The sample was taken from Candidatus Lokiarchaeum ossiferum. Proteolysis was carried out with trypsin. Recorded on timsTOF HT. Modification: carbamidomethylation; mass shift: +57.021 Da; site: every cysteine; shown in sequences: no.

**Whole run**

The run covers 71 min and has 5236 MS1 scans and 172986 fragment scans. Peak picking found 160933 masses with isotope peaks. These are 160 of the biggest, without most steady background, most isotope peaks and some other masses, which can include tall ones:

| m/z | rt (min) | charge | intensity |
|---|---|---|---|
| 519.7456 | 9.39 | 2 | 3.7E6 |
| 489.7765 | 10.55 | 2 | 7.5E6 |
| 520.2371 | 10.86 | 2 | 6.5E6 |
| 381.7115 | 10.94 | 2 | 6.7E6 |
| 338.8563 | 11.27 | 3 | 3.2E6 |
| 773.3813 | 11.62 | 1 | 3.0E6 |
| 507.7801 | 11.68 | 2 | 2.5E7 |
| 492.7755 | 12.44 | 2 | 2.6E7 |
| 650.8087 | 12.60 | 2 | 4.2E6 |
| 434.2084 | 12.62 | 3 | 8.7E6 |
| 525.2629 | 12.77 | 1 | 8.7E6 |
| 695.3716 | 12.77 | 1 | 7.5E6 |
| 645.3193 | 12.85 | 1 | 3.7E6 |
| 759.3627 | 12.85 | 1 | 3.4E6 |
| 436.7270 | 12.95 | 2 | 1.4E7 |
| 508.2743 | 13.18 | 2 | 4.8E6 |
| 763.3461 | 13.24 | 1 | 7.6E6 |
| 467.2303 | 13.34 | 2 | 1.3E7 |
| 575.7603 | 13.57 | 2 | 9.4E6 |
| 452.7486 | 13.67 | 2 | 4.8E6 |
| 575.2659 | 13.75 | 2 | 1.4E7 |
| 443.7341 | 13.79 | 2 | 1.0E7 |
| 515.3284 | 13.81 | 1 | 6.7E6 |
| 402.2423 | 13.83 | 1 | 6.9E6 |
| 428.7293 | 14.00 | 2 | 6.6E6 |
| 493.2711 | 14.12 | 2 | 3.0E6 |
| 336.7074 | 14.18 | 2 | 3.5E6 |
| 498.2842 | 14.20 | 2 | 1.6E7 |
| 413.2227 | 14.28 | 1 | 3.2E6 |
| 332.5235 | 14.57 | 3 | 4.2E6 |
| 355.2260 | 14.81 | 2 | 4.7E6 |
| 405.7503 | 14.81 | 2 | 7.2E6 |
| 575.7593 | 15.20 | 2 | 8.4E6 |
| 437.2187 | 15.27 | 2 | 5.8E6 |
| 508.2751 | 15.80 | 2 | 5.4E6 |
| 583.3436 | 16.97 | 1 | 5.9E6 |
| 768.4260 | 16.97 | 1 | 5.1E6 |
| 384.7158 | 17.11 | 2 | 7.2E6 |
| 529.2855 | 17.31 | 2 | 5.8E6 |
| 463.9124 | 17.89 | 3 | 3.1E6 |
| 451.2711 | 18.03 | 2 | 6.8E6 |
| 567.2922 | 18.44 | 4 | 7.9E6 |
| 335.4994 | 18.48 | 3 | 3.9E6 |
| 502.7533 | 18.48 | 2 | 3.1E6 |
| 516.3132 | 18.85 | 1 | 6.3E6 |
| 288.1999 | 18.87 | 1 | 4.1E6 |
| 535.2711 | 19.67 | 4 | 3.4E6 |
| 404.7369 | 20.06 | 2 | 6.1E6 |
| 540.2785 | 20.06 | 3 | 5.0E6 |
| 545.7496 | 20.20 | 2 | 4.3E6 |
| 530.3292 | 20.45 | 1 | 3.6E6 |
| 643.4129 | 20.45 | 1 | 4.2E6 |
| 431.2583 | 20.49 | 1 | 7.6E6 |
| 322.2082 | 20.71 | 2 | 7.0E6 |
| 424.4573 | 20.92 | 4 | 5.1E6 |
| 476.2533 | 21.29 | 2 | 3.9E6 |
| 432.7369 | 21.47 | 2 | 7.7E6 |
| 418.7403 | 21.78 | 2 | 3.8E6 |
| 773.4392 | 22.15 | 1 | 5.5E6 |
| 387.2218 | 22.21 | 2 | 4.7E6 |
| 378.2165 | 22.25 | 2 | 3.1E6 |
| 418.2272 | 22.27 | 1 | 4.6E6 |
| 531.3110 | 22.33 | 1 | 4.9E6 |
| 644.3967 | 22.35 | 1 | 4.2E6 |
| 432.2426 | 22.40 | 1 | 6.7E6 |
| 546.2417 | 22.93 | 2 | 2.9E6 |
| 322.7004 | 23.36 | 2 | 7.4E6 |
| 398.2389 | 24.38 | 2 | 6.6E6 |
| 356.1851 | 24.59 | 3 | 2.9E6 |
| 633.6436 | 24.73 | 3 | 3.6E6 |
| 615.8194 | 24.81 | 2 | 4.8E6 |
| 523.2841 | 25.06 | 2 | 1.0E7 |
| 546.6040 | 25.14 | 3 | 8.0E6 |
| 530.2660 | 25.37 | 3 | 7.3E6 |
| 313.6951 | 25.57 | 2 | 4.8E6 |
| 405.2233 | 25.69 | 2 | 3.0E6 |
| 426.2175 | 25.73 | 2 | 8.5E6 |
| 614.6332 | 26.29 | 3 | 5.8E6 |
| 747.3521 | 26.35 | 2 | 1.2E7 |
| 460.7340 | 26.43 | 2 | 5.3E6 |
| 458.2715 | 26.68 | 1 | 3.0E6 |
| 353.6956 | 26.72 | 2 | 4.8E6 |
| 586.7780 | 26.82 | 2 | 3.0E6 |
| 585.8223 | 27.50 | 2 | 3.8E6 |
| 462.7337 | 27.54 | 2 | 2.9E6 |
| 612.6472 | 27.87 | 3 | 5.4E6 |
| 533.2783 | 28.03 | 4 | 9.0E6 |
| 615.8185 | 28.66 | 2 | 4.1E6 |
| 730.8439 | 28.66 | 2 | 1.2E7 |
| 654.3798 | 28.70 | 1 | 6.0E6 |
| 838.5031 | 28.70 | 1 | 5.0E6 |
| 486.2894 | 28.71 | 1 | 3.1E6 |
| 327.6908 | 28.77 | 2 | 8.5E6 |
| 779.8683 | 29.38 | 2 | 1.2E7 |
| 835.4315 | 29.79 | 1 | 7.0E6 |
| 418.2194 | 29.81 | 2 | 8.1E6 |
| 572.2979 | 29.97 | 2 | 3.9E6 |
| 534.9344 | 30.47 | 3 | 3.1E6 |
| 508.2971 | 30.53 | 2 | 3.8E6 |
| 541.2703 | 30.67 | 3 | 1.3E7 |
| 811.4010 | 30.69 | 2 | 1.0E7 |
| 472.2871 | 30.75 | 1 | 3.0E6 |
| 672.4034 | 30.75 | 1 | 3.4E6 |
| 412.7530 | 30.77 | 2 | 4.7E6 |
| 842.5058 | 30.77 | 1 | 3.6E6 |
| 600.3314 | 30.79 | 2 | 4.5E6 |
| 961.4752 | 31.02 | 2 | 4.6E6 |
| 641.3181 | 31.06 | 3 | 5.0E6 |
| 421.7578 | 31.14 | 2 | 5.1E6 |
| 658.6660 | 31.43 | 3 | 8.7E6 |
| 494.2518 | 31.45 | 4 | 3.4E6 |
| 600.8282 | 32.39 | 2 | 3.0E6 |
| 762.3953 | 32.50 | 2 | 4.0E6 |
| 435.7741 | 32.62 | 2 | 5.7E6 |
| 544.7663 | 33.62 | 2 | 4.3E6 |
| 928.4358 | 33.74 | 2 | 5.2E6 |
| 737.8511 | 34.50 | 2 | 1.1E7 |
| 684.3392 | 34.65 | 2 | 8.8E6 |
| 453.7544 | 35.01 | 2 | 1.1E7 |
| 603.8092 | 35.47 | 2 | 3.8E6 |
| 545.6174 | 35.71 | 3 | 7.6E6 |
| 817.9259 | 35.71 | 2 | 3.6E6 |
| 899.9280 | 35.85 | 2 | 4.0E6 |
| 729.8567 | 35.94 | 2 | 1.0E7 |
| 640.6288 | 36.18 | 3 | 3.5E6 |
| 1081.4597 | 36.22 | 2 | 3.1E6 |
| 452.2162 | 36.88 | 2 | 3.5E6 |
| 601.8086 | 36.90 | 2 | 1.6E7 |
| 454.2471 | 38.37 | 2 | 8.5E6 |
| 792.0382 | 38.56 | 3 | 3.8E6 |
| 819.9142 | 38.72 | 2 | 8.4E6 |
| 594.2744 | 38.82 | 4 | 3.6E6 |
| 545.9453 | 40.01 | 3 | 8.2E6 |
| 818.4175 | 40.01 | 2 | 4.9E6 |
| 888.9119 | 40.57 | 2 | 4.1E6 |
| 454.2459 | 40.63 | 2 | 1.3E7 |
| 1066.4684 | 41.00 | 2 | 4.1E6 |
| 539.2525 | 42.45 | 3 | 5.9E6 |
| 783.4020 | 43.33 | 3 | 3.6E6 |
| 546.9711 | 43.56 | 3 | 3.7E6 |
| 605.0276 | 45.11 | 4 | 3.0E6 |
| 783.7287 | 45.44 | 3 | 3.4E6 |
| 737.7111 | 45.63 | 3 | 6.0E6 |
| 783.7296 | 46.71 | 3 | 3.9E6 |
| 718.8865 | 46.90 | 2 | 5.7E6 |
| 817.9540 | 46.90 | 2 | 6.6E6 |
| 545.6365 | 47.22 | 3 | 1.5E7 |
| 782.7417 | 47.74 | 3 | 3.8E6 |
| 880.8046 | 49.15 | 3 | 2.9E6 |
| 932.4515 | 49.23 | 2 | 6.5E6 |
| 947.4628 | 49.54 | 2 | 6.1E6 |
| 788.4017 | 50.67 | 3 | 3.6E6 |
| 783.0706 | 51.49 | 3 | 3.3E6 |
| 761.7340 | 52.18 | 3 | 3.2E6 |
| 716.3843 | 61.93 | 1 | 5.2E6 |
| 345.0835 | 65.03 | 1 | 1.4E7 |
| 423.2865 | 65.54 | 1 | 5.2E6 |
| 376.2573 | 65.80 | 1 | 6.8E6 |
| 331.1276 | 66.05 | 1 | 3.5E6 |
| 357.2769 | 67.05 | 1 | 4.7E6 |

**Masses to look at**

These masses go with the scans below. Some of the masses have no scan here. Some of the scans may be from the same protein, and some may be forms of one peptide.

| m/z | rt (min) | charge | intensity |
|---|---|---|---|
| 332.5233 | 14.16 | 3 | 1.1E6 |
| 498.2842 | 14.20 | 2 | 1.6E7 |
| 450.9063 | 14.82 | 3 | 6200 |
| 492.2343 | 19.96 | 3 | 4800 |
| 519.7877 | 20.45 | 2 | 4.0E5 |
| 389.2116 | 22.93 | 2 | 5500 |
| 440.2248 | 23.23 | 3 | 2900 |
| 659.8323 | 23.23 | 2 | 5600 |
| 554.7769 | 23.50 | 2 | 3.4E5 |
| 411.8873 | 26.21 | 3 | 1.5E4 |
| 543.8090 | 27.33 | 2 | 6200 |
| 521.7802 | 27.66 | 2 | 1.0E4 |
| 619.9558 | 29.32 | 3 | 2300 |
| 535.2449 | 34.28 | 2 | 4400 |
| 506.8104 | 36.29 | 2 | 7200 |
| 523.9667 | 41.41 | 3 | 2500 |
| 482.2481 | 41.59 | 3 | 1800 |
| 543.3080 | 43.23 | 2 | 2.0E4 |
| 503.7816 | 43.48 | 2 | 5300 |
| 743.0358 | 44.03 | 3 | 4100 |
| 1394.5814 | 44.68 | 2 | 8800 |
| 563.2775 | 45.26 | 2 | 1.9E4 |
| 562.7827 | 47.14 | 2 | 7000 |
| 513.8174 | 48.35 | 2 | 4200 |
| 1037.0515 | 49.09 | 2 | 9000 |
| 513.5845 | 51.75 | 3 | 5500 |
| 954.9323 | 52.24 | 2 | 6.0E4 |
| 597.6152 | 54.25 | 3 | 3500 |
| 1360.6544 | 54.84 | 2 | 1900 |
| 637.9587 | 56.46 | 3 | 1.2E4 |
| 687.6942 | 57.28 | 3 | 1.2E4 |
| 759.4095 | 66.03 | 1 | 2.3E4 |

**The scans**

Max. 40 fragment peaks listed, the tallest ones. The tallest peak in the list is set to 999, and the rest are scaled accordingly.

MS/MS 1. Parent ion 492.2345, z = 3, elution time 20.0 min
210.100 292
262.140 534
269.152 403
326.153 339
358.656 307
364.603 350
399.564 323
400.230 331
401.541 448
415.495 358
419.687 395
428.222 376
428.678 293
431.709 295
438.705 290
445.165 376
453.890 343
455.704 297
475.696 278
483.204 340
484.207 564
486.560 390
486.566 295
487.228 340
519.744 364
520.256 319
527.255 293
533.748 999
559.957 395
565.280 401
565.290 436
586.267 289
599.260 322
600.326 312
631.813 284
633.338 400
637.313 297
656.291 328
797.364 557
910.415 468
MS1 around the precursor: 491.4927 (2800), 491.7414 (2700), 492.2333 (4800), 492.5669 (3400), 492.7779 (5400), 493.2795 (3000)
Candidates:
  DRGVHNCQVFDK (prob. 90%)
Source protein: Elp3/MiaA/NifB-like radical SAM core domain-containing protein (NEF87_001173, A0ABY6HMZ7)
Fragment ions: b9^2 = 533.748, b8^2 = 484.207, y2 = 262.140, y7 = 910.415, b5 = 565.280, p-NH3^3 = 486.560, b4 = 428.222, y11^3 = 453.890, a4 = 400.230, b11-NH3^2 = 656.291, y7^2 = 455.704, b8-NH3^2 = 475.696

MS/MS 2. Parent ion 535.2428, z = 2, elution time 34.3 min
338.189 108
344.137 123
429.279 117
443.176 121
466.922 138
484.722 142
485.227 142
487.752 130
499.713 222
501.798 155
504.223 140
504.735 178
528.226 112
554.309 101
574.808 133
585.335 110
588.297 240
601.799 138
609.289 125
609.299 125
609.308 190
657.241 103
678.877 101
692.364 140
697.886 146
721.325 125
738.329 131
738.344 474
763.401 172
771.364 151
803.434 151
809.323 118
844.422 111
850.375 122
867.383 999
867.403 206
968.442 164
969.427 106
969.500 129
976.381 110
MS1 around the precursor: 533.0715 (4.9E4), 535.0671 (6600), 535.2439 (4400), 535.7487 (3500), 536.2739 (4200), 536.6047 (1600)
Candidates:
  TTEEFWEK (prob. 95%)
Source protein: threonine--tRNA ligase (NEF87_001418, A0ABY6HNP2)
Fragment ions: y6 = 867.383, y5 = 738.344, y7 = 968.442, y7^2 = 484.722, y7^2 isotope = 485.227, y4 = 609.299, y5-NH3 = 721.325, y6-NH3 = 850.375, b4-H2O = 443.176

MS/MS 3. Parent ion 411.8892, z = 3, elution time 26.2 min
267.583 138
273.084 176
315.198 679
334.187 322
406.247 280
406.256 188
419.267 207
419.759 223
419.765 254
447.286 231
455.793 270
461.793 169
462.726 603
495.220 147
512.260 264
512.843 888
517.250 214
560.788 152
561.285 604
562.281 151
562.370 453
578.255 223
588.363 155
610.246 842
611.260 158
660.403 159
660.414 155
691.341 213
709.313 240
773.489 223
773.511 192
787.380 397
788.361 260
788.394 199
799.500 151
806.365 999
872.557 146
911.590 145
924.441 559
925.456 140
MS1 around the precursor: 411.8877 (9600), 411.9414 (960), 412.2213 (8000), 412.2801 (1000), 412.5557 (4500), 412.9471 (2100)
Candidates:
  IPVHDEIDPAK (prob. 99%)
Source protein: SHSP domain-containing protein (NEF87_001540, A0ABY6HP02)
Fragment ions: y3 = 315.198, y8^2 = 462.726, y8 = 924.441, y7 = 787.380, internal PVH = 334.187, y9^2 = 512.260, internal PVHDE = 578.255, b6 = 691.341, y10^2 = 560.788, internal HDEI = 495.220

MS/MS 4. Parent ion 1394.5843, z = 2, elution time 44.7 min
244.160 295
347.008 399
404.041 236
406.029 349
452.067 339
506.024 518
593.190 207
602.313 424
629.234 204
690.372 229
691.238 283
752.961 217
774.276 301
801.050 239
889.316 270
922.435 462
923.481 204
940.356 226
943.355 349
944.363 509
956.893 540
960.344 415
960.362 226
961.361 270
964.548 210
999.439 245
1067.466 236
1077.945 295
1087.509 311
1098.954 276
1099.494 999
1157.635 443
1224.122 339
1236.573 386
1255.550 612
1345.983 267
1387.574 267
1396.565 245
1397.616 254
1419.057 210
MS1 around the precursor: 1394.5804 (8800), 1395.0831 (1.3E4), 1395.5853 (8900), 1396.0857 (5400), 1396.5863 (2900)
Candidates:
  EMESDPEAAPAEEEDADEEIEDLPK (prob. 60%)
Source protein: Small ribosomal subunit protein eS1 (rps3ae, A0ABY6HJZ7), if the peptide is right
Fragment ions: y11-H2O = 1255.550, y9 = 1087.509, b8 = 889.316, b9 isotope = 961.361, b9 = 960.362

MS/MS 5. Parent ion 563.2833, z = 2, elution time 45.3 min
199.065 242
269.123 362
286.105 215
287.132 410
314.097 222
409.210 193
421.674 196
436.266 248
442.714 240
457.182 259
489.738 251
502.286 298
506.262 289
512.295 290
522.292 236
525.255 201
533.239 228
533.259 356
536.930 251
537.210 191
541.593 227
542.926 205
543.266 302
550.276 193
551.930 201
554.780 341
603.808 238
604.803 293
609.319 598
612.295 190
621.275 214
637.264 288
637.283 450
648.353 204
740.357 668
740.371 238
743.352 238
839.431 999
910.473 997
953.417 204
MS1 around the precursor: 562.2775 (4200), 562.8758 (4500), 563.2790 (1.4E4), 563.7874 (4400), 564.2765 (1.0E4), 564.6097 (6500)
Candidates:
  NTAVMSIFDK (prob. 99%)
Source protein: M18 family aminopeptidase 1 (NEF87_002467, A0ABY6HTI5)
Fragment ions: y7 = 839.431, y8 = 910.473, y5 = 609.319, b3 = 287.132, b3-H2O = 269.123, p-NH3^2 = 554.780, y9^2 = 506.262, y6 = 740.371, y4 = 522.292, y3 = 409.210

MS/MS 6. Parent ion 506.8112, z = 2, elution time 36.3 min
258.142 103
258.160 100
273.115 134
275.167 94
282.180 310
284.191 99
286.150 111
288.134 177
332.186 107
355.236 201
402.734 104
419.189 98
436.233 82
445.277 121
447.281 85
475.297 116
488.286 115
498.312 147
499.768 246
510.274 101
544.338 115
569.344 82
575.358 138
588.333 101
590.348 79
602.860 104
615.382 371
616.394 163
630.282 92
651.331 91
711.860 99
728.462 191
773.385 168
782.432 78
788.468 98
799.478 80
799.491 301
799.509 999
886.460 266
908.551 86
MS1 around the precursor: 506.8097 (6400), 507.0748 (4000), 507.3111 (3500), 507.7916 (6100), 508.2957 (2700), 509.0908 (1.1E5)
Candidates:
  NVAIAVIGQK (prob. 99%)
Source protein: M18 family aminopeptidase 1 (NEF87_002467, A0ABY6HTI5)
Fragment ions: y8 = 799.509, y6 = 615.382, y7 = 728.462, y4 = 445.277, y5 = 544.338, y2-NH3 = 258.142, y2 = 275.167

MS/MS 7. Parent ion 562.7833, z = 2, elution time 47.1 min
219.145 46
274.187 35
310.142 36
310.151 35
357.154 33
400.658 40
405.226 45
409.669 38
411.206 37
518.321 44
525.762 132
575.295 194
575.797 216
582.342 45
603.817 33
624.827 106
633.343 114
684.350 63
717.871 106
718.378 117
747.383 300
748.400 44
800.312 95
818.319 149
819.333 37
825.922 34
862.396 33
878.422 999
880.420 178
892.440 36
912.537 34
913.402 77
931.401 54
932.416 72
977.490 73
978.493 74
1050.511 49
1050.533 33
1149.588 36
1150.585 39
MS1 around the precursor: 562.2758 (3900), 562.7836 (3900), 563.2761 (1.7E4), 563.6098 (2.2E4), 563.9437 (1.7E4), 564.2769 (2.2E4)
Candidates:
  FVMNDLMVR (prob. 99%)
Source protein: M18 family aminopeptidase 1 (NEF87_002467, A0ABY6HTI5)
Fragment ions: y7 = 878.422, y6 = 747.383, y5 = 633.343, y8 isotope = 978.493, y8 = 977.490, y3 = 405.226, y2 = 274.187

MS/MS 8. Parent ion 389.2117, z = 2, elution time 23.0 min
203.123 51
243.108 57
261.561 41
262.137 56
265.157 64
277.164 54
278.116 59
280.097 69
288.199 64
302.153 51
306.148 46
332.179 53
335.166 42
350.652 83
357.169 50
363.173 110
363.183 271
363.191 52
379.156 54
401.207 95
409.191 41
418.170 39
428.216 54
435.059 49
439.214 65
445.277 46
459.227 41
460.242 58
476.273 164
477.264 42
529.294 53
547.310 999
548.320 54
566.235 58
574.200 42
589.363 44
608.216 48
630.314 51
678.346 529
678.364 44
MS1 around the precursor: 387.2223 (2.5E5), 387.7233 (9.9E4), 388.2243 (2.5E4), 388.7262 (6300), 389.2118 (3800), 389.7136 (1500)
Candidates:
  VMAITDK (prob. 98%)
Source protein: threonine--tRNA ligase (NEF87_001418, A0ABY6HNP2)
Fragment ions: y5 = 547.310, y6 = 678.346, y4 = 476.273, y5-H2O^2 = 265.157, y2 = 262.137, y5-H2O = 529.294, y3 = 363.191, a2 = 203.123, b3 = 302.153

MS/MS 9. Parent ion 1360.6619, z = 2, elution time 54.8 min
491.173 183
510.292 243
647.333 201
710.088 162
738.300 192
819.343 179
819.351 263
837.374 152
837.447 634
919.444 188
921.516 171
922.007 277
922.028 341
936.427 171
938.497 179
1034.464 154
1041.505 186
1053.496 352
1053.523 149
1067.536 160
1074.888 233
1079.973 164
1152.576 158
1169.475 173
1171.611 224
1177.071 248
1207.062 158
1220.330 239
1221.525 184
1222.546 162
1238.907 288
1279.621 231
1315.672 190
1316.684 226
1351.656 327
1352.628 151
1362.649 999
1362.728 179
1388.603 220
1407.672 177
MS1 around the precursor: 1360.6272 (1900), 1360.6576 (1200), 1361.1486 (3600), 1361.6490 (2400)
Candidates:
  DYTEQTVVNNGAIYVDTPVMYTVK (prob. 90%)
Source protein: threonine--tRNA ligase (NEF87_001418, A0ABY6HNP2)
Fragment ions: y7 = 837.447, p-H2O^2 = 1351.656, b7-H2O = 819.351, y4 = 510.292, y11 isotope = 1316.684, b6 = 738.300, y11 = 1315.672, b11 = 1221.525, b4-H2O = 491.173, y8 = 938.497, b8 = 936.427, y10 = 1152.576, b7 = 837.374, y9 = 1053.523

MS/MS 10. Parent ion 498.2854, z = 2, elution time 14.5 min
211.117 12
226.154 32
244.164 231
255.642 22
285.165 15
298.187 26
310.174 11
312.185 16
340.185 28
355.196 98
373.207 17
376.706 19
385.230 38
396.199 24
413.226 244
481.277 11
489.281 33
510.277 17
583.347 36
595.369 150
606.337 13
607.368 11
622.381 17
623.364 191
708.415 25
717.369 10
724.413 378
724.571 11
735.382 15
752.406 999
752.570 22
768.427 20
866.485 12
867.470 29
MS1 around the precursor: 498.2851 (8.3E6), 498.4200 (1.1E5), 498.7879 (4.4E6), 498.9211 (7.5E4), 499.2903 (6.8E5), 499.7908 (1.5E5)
Candidates:
  ARGQPLEPK (prob. 99%)
Fragment ions: b7 = 752.406, a7 = 724.413, b4 = 413.226, y2 = 244.164, b6 = 623.364, a6 = 595.369, y3-H2O = 355.196, a4 = 385.230, y5 = 583.347, p-H2O^2 = 489.281, y2-H2O = 226.154, internal PLE = 340.185, b4-NH3 = 396.199, b5^2 = 255.642, y7 = 768.427, b7^2 = 376.706, y3 = 373.207, b5 = 510.277, b6^2 = 312.185, b3 = 285.165, b7-NH3 = 735.382, b6-NH3 = 606.337, b2-NH3 = 211.117

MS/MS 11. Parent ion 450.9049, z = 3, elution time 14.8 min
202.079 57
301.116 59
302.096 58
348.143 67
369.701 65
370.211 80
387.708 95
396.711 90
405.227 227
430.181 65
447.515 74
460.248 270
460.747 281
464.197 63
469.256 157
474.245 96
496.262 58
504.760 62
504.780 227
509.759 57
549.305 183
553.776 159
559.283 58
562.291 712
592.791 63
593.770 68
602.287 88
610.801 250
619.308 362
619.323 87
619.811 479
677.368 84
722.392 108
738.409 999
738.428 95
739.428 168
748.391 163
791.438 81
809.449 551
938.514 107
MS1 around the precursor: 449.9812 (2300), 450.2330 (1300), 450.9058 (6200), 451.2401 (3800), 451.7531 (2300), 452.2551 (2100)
Candidates: unidentified

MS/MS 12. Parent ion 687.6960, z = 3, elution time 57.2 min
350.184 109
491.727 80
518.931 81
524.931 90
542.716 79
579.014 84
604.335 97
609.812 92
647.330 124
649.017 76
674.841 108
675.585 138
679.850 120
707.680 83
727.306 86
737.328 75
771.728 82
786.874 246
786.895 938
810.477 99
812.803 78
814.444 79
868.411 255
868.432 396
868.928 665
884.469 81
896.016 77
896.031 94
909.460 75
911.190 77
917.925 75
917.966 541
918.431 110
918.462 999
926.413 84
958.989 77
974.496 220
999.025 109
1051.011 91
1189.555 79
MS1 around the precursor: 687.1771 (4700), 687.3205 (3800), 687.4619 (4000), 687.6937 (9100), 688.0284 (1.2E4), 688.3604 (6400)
Candidates:
  ILVYPWAHLSNYLSQEK (prob. 90%)
Source protein: threonine--tRNA ligase (NEF87_001418, A0ABY6HNP2)
Fragment ions: y15^2 isotope = 918.462, y13^2 = 786.895, y14^2 isotope = 868.928, y15^2 = 917.966, y14^2 = 868.432, y16^2 = 974.496, y5 = 604.335, y10^2 = 609.812, b15-H2O^2 = 884.469, y15-NH3^2 = 909.460

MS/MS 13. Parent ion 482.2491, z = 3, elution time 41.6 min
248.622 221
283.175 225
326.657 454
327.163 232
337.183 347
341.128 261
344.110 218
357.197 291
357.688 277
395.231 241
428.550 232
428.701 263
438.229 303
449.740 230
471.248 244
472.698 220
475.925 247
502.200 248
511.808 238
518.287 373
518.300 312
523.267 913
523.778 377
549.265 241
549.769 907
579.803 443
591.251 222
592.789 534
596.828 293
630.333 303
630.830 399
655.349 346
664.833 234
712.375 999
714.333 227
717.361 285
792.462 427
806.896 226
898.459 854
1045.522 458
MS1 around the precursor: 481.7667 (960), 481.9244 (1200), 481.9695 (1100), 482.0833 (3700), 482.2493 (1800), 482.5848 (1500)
Candidates:
  ANTIFWGHELTR (prob. 99%)
Source protein: Small ribosomal subunit protein eS1 (rps3ae, A0ABY6HJZ7)
Fragment ions: y6 = 712.375, y8^2 = 523.267, y7 = 898.459, y8 = 1045.522, y9^2 = 579.803, y10^2 isotope = 630.830, y4 = 518.287, y5 = 655.349, y10^2 = 630.333

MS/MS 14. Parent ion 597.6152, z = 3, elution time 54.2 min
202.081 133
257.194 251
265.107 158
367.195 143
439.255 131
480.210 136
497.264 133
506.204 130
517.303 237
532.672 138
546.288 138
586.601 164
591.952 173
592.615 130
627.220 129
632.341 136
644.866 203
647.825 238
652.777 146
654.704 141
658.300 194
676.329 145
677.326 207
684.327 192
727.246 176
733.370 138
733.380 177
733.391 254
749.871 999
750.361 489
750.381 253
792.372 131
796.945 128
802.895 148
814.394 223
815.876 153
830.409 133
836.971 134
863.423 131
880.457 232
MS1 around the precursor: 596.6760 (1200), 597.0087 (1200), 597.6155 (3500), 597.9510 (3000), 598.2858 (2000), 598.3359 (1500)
Candidates:
  YEFGWDIFTDNQKK (prob. 99%)
Source protein: M18 family aminopeptidase 1 (NEF87_002467, A0ABY6HTI5)
Fragment ions: y12^2 = 749.871, y10^2 = 647.825, y4 = 517.303, y7 = 880.457, y13^2 = 814.394, y6 = 733.380, p-NH3^3 = 591.952, y11^2 = 676.329, y6^2 = 367.195, y5 = 632.341, y8^2 = 497.264, y7-NH3 = 863.423, internal FGWD = 506.204

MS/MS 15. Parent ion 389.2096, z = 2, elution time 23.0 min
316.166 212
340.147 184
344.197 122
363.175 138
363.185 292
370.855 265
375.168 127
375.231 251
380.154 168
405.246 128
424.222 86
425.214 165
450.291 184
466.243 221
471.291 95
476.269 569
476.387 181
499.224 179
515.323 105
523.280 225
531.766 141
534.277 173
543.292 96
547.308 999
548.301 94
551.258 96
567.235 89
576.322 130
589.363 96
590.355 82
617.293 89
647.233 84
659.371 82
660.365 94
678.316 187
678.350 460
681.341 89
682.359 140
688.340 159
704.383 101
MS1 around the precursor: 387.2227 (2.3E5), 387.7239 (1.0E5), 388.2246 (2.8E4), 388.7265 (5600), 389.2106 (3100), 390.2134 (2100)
The same precursor as scan 8 and at about the same time. Shared peaks include that scan's y3, y4, y5 and y6.
Candidates:
  VMAITDK (prob. 95%)
Source protein: threonine--tRNA ligase (NEF87_001418, A0ABY6HNP2)
Fragment ions: y5 = 547.308, y4 = 476.269, y6 = 678.350, y3 = 363.185

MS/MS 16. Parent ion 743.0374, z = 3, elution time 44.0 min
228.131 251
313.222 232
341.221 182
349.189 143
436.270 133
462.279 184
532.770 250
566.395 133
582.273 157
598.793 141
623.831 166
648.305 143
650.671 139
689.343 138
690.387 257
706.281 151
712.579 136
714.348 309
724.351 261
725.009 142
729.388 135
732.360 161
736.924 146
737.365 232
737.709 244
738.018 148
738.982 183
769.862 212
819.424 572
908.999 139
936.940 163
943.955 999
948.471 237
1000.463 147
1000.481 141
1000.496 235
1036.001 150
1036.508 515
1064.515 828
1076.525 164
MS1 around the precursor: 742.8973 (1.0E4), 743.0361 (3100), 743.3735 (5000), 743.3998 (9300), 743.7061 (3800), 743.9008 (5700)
Candidates:
  VGAISADHLEASQEEDIIAMK (prob. 99%)
Source protein: Imidazolonepropionase (NEF87_001146, A0ABY6HMX3)
Fragment ions: y17^2 = 943.955, y20^2 = 1064.515, y7 = 819.424, y6 = 690.387, b3 = 228.131, b11^2 = 532.770, y8 = 948.471, a4 = 313.222, p-NH3^3 = 737.365, y4 = 462.279, b4 = 341.221, y9 = 1076.525, y10^2 = 582.273, y19^2 = 1036.001, y3 = 349.189, y18^2 = 1000.481

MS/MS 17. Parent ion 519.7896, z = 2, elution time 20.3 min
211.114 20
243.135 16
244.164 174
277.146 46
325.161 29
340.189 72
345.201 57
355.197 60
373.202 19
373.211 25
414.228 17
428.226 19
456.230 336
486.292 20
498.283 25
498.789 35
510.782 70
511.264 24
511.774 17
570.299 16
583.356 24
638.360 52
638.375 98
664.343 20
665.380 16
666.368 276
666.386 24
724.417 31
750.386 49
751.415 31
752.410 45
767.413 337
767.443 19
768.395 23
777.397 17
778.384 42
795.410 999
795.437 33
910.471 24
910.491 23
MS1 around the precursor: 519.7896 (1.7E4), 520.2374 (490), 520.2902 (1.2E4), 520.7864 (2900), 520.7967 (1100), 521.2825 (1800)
Compared with scan 10, this peptide measures about 43.01 Da heavier. Shared peaks include scan 10's y2 and y3. Shifted by that mass, divided by the ion's charge: scan 10's b4 to 456.230, b5^2 to 277.146, b6 to 666.368, b7 to 795.410.
Candidates:
  (carb)-ARGQPLEPK (prob. 65%)
Fragment ions: b7 = 795.410, a7 = 767.413, b4 = 456.230, b6 = 666.368, y2 = 244.164, a6 = 638.375, internal PLE = 340.189, p-H2O^2 = 510.782, y3-H2O = 355.197, b5^2 = 277.146, b7-NH3 = 778.384, y3 = 373.211, y4 = 486.292, b7-H2O = 777.397, internal LE = 243.135

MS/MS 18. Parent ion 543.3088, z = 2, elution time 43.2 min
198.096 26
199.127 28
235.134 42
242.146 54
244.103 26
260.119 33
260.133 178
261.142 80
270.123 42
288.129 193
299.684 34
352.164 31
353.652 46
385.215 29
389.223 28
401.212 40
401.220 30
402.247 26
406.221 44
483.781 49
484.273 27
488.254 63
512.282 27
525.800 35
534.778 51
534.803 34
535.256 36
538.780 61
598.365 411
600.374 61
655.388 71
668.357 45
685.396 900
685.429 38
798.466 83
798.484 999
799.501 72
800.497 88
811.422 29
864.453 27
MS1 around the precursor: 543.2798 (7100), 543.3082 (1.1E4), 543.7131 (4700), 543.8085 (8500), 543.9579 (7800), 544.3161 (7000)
Candidates:
  TWLSPVQVR (prob. 98%)
Source protein: threonine--tRNA ligase (NEF87_001418, A0ABY6HNP2)
Fragment ions: y7 = 798.484, y6 = 685.396, y5 = 598.365, b2 = 288.129, b4 = 488.254, y8-H2O^2 = 483.781, b2-H2O = 270.123, y5^2 = 299.684, p-NH3^2 = 534.803, b3 = 401.220, y3-NH3 = 385.215, y8-NH3^2 = 484.273, y3 = 402.247

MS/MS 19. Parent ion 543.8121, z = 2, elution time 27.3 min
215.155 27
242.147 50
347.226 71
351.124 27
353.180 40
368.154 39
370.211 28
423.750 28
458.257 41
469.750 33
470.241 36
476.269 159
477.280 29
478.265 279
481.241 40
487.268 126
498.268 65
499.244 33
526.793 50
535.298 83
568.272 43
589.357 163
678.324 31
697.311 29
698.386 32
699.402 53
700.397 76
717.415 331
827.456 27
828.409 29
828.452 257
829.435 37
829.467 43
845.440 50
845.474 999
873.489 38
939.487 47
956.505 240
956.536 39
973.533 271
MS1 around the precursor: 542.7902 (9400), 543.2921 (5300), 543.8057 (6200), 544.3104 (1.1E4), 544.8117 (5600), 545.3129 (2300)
Candidates:
  IQQQIESLK (prob. 99%)
Source protein: Uncharacterized protein (NEF87_001561, A0ABY6HPB8)
Fragment ions: y7 = 845.474, y6 = 717.415, y8-H2O^2 = 478.265, y8 = 973.533, y7-NH3 = 828.452, y8-NH3 = 956.505, y5 = 589.357, y4 = 476.269, y8^2 = 487.268, p-NH3^2 = 535.298, y6-NH3 = 700.397, y3 = 347.226, b4 = 498.268, y6-H2O = 699.402, b2 = 242.147, y4-H2O = 458.257, b3-NH3 = 353.180, b4-NH3 = 481.241, b3 = 370.211, y7-H2O = 827.456

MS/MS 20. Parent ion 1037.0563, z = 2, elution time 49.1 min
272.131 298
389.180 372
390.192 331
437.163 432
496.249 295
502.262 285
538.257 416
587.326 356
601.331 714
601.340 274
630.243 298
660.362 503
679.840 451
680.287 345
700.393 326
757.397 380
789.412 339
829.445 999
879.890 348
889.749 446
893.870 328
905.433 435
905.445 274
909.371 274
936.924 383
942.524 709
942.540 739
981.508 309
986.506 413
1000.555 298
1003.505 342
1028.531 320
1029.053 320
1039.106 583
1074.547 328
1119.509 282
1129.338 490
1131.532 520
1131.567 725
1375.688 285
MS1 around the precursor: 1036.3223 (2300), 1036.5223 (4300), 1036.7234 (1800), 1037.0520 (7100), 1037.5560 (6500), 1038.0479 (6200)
Candidates:
  IPYQVVELGAVDEGGGGTIAK (prob. 90%)
Source protein: M18 family aminopeptidase 1 (NEF87_002467, A0ABY6HTI5)
Fragment ions: b7 = 829.445, y13 = 1131.567, b5 = 601.331, b8 = 942.524, y8 = 660.362, internal PYQ = 389.180, y11 = 1003.505, y9 = 789.412, y12 = 1074.547, b6 = 700.393, p-NH3^2 = 1028.531, b4 = 502.262

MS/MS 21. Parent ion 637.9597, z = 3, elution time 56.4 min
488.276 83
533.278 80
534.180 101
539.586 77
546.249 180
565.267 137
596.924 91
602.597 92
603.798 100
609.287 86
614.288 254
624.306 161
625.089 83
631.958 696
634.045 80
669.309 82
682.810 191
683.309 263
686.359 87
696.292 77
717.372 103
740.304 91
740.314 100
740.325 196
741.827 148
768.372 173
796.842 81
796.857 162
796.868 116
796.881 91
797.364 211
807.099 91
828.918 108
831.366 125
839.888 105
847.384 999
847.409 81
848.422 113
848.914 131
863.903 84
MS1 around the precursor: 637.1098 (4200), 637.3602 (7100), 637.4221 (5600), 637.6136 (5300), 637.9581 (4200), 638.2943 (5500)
Candidates:
  AFTLDCLGHEVAEMYR (prob. 90%)
Source protein: threonine--tRNA ligase (NEF87_001418, A0ABY6HNP2)
Fragment ions: y14^2 = 847.384, p-H2O^3 = 631.958, y11^2 isotope = 683.309, y15^3 = 614.288, y13^2 isotope = 797.364, y12^2 = 740.325, y11^2 = 682.810, y9^2 = 546.249, y6 = 768.372, y13^2 = 796.868, y5 = 669.309

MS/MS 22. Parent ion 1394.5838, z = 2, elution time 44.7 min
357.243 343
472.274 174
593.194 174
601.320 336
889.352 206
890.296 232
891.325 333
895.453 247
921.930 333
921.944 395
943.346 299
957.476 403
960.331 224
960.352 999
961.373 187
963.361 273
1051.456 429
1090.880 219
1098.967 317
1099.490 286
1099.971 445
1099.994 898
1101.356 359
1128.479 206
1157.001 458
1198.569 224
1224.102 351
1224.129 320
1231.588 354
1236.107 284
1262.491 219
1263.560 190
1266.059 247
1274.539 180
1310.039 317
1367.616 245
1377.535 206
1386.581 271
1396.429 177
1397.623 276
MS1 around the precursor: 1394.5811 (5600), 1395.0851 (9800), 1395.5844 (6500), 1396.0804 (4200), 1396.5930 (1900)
Candidates:
  EMESDPEAAPAEEEDADEEIEDLPK (prob. 60%)
Source protein: Small ribosomal subunit protein eS1 (rps3ae, A0ABY6HJZ7), if the peptide is right
Fragment ions: b9 = 960.352, y3 = 357.243, y5 = 601.320, y20^2 = 1098.967, y4 = 472.274

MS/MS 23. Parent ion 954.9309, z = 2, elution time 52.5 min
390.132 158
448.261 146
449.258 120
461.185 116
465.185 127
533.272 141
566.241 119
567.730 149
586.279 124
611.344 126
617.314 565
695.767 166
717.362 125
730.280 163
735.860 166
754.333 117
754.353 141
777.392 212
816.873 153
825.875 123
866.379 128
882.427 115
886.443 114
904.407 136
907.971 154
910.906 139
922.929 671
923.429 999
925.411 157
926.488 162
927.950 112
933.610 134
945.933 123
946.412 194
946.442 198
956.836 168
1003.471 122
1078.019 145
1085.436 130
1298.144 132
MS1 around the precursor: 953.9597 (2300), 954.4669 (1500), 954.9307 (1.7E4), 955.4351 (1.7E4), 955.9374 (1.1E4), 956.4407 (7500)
Candidates: unknown

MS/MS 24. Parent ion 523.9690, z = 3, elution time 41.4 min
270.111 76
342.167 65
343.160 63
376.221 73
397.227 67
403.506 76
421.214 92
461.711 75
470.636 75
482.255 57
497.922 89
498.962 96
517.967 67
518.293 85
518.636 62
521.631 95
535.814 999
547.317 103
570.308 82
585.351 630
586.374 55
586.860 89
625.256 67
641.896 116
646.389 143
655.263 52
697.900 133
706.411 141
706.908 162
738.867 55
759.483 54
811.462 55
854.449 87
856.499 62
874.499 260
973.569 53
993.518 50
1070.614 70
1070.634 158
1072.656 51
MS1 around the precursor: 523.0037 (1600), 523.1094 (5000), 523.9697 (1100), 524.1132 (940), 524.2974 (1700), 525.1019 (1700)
Candidates:
  GTEIVPVDLVQGSKK (prob. 99%)
Source protein: Pyrophosphate--fructose 6-phosphate 1-phosphotransferase (NEF87_002428, A0ABY6HS17)
Fragment ions: y10^2 = 535.814, y11^2 = 585.351, y8 = 874.499, y13^2 isotope = 706.908, y6 = 646.389, y13^2 = 706.411, y13-NH3^2 = 697.900, y12^2 = 641.896, y5 = 547.317, p-NH3^3 = 518.293, b3-H2O = 270.111, y10 = 1070.614, p-H2O^3 = 517.967, y8-H2O = 856.499, b5-H2O = 482.255, y7 = 759.483, y9 = 973.569

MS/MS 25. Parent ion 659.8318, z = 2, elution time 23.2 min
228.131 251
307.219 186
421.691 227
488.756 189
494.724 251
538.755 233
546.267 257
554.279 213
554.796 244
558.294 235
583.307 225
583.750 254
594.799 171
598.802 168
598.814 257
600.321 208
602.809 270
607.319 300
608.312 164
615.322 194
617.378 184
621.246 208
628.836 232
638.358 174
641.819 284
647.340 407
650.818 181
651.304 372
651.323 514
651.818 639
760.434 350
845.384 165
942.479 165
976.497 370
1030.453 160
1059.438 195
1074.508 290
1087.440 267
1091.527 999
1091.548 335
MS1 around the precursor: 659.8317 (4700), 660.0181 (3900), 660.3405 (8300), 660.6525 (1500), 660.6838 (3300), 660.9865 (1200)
Candidates:
  NIDSELNRETK (prob. 99%)
Source protein: Uncharacterized protein (NEF87_001561, A0ABY6HPB8)
Fragment ions: y9 = 1091.527, p-NH3^2 = 651.323, y5 = 647.340, y8 = 976.497, y6 = 760.434, y9-NH3 = 1074.508, y10^2 = 602.809, y9^2 = 546.267, b2 = 228.131, y8^2 = 488.756, p-H2O^2 = 650.818, b8 = 942.479

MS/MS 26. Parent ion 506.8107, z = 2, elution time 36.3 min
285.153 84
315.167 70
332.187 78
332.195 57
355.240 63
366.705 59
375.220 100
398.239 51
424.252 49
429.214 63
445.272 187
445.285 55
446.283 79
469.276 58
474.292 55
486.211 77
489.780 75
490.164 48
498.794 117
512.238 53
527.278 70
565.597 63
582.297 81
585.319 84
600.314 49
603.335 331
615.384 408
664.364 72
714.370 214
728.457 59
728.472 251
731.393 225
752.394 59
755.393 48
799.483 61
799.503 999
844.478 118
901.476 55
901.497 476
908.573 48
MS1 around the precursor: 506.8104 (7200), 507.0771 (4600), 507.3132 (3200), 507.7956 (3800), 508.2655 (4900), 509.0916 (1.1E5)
Same precursor as scan 6 and at about the same time. Shared peaks include scan 6's y4, y6, y7 and y8.
Candidates:
  NVAIAVIGQK (prob. 99%)
Source protein: M18 family aminopeptidase 1 (NEF87_002467, A0ABY6HTI5)
Fragment ions: y8 = 799.503, y6 = 615.384, y7 = 728.472, y4 = 445.272, b3 = 285.153, y3-NH3 = 315.167, b5 = 469.276, y3 = 332.195, b4 = 398.239

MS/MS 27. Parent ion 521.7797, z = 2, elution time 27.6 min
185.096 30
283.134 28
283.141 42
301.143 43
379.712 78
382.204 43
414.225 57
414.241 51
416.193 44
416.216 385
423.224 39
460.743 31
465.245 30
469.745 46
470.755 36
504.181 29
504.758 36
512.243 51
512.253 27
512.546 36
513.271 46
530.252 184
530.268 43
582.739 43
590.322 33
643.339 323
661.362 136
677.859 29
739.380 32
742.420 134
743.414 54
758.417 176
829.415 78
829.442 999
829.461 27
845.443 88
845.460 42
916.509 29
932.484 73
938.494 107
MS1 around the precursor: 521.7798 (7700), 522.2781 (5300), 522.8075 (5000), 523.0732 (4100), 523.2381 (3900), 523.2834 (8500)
Candidates:
  NVSVLNPGDK (prob. 99%)
Source protein: M18 family aminopeptidase 1 (NEF87_002467, A0ABY6HTI5)
Fragment ions: y8 = 829.442, y4 = 416.216, y6 = 643.339, y5 = 530.252, y7 = 742.420, y5-H2O = 512.243, p-NH3^2 = 513.271, b4-H2O = 382.204, b3-H2O = 283.141

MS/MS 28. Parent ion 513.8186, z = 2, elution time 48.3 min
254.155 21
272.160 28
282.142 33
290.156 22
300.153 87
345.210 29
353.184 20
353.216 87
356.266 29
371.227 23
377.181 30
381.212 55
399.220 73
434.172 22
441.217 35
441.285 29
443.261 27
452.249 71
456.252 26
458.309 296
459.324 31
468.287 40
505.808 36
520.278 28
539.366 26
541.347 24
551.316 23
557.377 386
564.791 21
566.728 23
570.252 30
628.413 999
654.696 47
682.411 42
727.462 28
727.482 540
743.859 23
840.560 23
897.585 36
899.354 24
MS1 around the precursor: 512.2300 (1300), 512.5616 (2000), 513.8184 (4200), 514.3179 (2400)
Candidates:
  EGLVAVLAVR (prob. 99%)
Source protein: DNA topoisomerase (ATP-hydrolyzing) (NEF87_004584, A0ABY6I0S3)
Fragment ions: y6 = 628.413, y7 = 727.482, y5 = 557.377, y4 = 458.309, b3 = 300.153, b4 = 399.220, b5-H2O = 452.249, b4-H2O = 381.212, b7 = 682.411, y9 = 897.585, b3-H2O = 282.142, y4-NH3 = 441.285, a3 = 272.160, b6-H2O = 551.316, y8 = 840.560, a4 = 371.227

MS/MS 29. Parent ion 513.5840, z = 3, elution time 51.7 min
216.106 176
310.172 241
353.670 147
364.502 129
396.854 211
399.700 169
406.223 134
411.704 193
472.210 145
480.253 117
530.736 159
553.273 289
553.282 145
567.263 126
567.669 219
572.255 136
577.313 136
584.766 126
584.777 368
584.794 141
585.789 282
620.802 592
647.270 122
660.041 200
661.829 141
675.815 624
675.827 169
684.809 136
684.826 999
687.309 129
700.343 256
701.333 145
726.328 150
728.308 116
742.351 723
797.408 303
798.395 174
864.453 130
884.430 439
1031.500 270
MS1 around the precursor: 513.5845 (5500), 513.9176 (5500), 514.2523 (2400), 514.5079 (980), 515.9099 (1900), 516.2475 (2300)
Candidates:
  GLEAHFSPFGWYK (prob. 99%)
Source protein: threonine--tRNA ligase (NEF87_001418, A0ABY6HNP2)
Fragment ions: y11^2 = 684.826, b7 = 742.351, y11-H2O^2 = 675.815, y7 = 884.430, y9^2 = 584.777, y6 = 797.408, y4 = 553.273, y8 = 1031.500, y5 = 700.343, y2 = 310.172

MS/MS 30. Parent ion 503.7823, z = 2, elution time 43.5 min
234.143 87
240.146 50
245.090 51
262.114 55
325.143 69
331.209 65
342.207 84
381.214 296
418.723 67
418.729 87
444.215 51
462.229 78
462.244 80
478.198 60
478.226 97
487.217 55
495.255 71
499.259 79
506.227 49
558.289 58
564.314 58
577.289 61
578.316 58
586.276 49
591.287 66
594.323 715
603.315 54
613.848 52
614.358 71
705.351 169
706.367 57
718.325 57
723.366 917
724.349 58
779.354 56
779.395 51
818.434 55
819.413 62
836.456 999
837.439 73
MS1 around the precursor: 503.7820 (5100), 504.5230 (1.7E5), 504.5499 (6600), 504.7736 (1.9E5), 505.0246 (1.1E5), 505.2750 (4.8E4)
Candidates:
  GILEVNFSK (prob. 99%)
Source protein: SHSP domain-containing protein (NEF87_001540, A0ABY6HP02)
Fragment ions: y7 = 836.456, y6 = 723.366, y5 = 594.323, y3 = 381.214, y6-H2O = 705.351, y4-NH3 = 478.226, y2 = 234.143, y7^2 = 418.729, y4 = 495.255, y7-NH3 = 819.413, y5-NH3 = 577.289, y7-H2O = 818.434

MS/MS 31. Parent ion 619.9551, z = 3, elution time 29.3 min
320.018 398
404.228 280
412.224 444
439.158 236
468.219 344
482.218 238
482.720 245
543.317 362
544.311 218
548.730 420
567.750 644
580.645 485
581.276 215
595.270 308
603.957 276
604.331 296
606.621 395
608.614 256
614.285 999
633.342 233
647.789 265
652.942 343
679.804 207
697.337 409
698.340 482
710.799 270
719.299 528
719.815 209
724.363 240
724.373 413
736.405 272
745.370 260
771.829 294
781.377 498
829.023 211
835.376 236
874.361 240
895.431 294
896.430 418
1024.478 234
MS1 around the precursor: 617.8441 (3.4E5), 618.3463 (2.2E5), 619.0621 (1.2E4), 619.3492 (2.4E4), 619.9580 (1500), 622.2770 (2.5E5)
Candidates:
  RETFYHENGTSDFVR (prob. 90%)
Source protein: DNA topoisomerase (ATP-hydrolyzing) (NEF87_004584, A0ABY6I0S3)
Fragment ions: p-NH3^3 = 614.285, b9^2 = 567.750, b12^2 = 719.299, y7 = 781.377, b5 = 697.337, y8 = 895.431, y3-NH3 = 404.228, b12-NH3^2 = 710.799, b7^2 isotope = 482.720, y6 = 724.363, b7^2 = 482.218, y9 = 1024.478, y10^2 = 581.276

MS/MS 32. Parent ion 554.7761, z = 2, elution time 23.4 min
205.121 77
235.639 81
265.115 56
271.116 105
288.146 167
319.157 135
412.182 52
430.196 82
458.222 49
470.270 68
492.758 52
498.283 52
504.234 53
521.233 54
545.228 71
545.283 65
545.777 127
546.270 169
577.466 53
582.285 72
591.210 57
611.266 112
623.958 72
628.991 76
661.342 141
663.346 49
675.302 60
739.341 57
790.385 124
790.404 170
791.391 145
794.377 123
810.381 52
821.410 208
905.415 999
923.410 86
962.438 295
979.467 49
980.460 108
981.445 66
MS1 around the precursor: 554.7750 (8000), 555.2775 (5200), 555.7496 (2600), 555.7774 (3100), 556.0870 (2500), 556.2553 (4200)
Candidates:
  MRPLYEDGK (prob. 99%)
Source protein: M18 family aminopeptidase 1 (NEF87_002467, A0ABY6HTI5)
Fragment ions: b7 = 905.415, b8 = 962.438, y7 = 821.410, p-NH3^2 = 546.270, b2 = 288.146, b5 = 661.342, y3 = 319.157, p-H2O^2 = 545.777, b6 = 790.385, y5 = 611.266, y4-H2O = 430.196, b4 = 498.283

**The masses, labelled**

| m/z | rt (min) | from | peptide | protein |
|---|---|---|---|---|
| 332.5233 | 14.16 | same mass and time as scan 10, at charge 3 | ARGQPLEPK | - |
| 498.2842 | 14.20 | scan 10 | ARGQPLEPK | - |
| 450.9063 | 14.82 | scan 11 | unlabelled | - |
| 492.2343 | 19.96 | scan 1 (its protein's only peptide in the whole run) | DRGVHNCQVFDK | Elp3/MiaA/NifB-like radical SAM core domain-containing protein (A0ABY6HMZ7) (rests on one peptide) |
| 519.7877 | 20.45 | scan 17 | (carb)-ARGQPLEPK (uncertain) | - |
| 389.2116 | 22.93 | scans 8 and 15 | VMAITDK | threonine--tRNA ligase (A0ABY6HNP2) |
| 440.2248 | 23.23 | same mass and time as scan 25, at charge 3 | NIDSELNRETK | Uncharacterized protein (A0ABY6HPB8) |
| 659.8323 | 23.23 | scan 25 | NIDSELNRETK | Uncharacterized protein (A0ABY6HPB8) |
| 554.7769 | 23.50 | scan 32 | MRPLYEDGK | M18 family aminopeptidase 1 (A0ABY6HTI5) |
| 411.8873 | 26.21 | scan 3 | IPVHDEIDPAK | SHSP domain-containing protein (A0ABY6HP02) |
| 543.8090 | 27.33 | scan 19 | IQQQIESLK | Uncharacterized protein (A0ABY6HPB8) |
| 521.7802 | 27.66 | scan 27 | NVSVLNPGDK | M18 family aminopeptidase 1 (A0ABY6HTI5) |
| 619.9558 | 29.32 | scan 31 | RETFYHENGTSDFVR | DNA topoisomerase (ATP-hydrolyzing) (A0ABY6I0S3) |
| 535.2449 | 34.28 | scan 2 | TTEEFWEK | threonine--tRNA ligase (A0ABY6HNP2) |
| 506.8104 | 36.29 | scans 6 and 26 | NVAIAVIGQK | M18 family aminopeptidase 1 (A0ABY6HTI5) |
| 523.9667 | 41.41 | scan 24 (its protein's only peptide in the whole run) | GTEIVPVDLVQGSKK | Pyrophosphate--fructose 6-phosphate 1-phosphotransferase (A0ABY6HS17) (rests on one peptide) |
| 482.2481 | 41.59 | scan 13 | ANTIFWGHELTR | rps3ae |
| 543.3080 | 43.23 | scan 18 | TWLSPVQVR | threonine--tRNA ligase (A0ABY6HNP2) |
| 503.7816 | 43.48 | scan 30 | GILEVNFSK | SHSP domain-containing protein (A0ABY6HP02) |
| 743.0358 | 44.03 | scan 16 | VGAISADHLEASQEEDIIAMK | Imidazolonepropionase (A0ABY6HMX3) |
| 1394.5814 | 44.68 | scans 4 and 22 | EMESDPEAAPAEEEDADEEIEDLPK (uncertain) | rps3ae, if the peptide is right |
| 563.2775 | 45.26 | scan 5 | NTAVMSIFDK | M18 family aminopeptidase 1 (A0ABY6HTI5) |
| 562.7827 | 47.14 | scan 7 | FVMNDLMVR | M18 family aminopeptidase 1 (A0ABY6HTI5) |
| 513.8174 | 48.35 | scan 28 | EGLVAVLAVR | DNA topoisomerase (ATP-hydrolyzing) (A0ABY6I0S3) |
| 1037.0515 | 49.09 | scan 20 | IPYQVVELGAVDEGGGGTIAK | M18 family aminopeptidase 1 (A0ABY6HTI5) |
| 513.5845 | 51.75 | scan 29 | GLEAHFSPFGWYK | threonine--tRNA ligase (A0ABY6HNP2) |
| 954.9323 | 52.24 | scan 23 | unlabelled | - |
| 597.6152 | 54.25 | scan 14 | YEFGWDIFTDNQKK | M18 family aminopeptidase 1 (A0ABY6HTI5) |
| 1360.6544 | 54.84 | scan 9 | DYTEQTVVNNGAIYVDTPVMYTVK | threonine--tRNA ligase (A0ABY6HNP2) |
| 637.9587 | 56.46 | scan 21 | AFTLDCLGHEVAEMYR | threonine--tRNA ligase (A0ABY6HNP2) |
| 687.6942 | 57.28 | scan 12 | ILVYPWAHLSNYLSQEK | threonine--tRNA ligase (A0ABY6HNP2) |
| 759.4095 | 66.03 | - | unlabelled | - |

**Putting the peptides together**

- Scans 2, 8, 9, 12, 15, 18, 21 and 29: 7 peptides of threonine--tRNA ligase (NEF87_001418, A0ABY6HNP2). These scans cover residues 119-135, 152-180, 287-310, 431-438 and 557-572 of its 686 residues.
- Scans 3 and 30: 2 peptides of SHSP domain-containing protein (NEF87_001540, A0ABY6HP02). These scans cover residues 97-107 and 115-123 of its 135 residues.
- Scans 5, 6, 7, 14, 20, 26, 27 and 32: 7 peptides of M18 family aminopeptidase 1 (NEF87_002467, A0ABY6HTI5). These scans cover residues 27-40, 83-92, 101-110, 132-140, 309-318, 336-344 and 426-446 of its 492 residues.
- Scans 19 and 25: 2 peptides of Uncharacterized protein (NEF87_001561, A0ABY6HPB8). These scans cover residues 16-24 and 112-122 of its 149 residues.
- Scans 28 and 31: 2 peptides of DNA topoisomerase (ATP-hydrolyzing) (NEF87_004584, A0ABY6I0S3). These scans cover residues 242-256 and 346-355 of its 685 residues.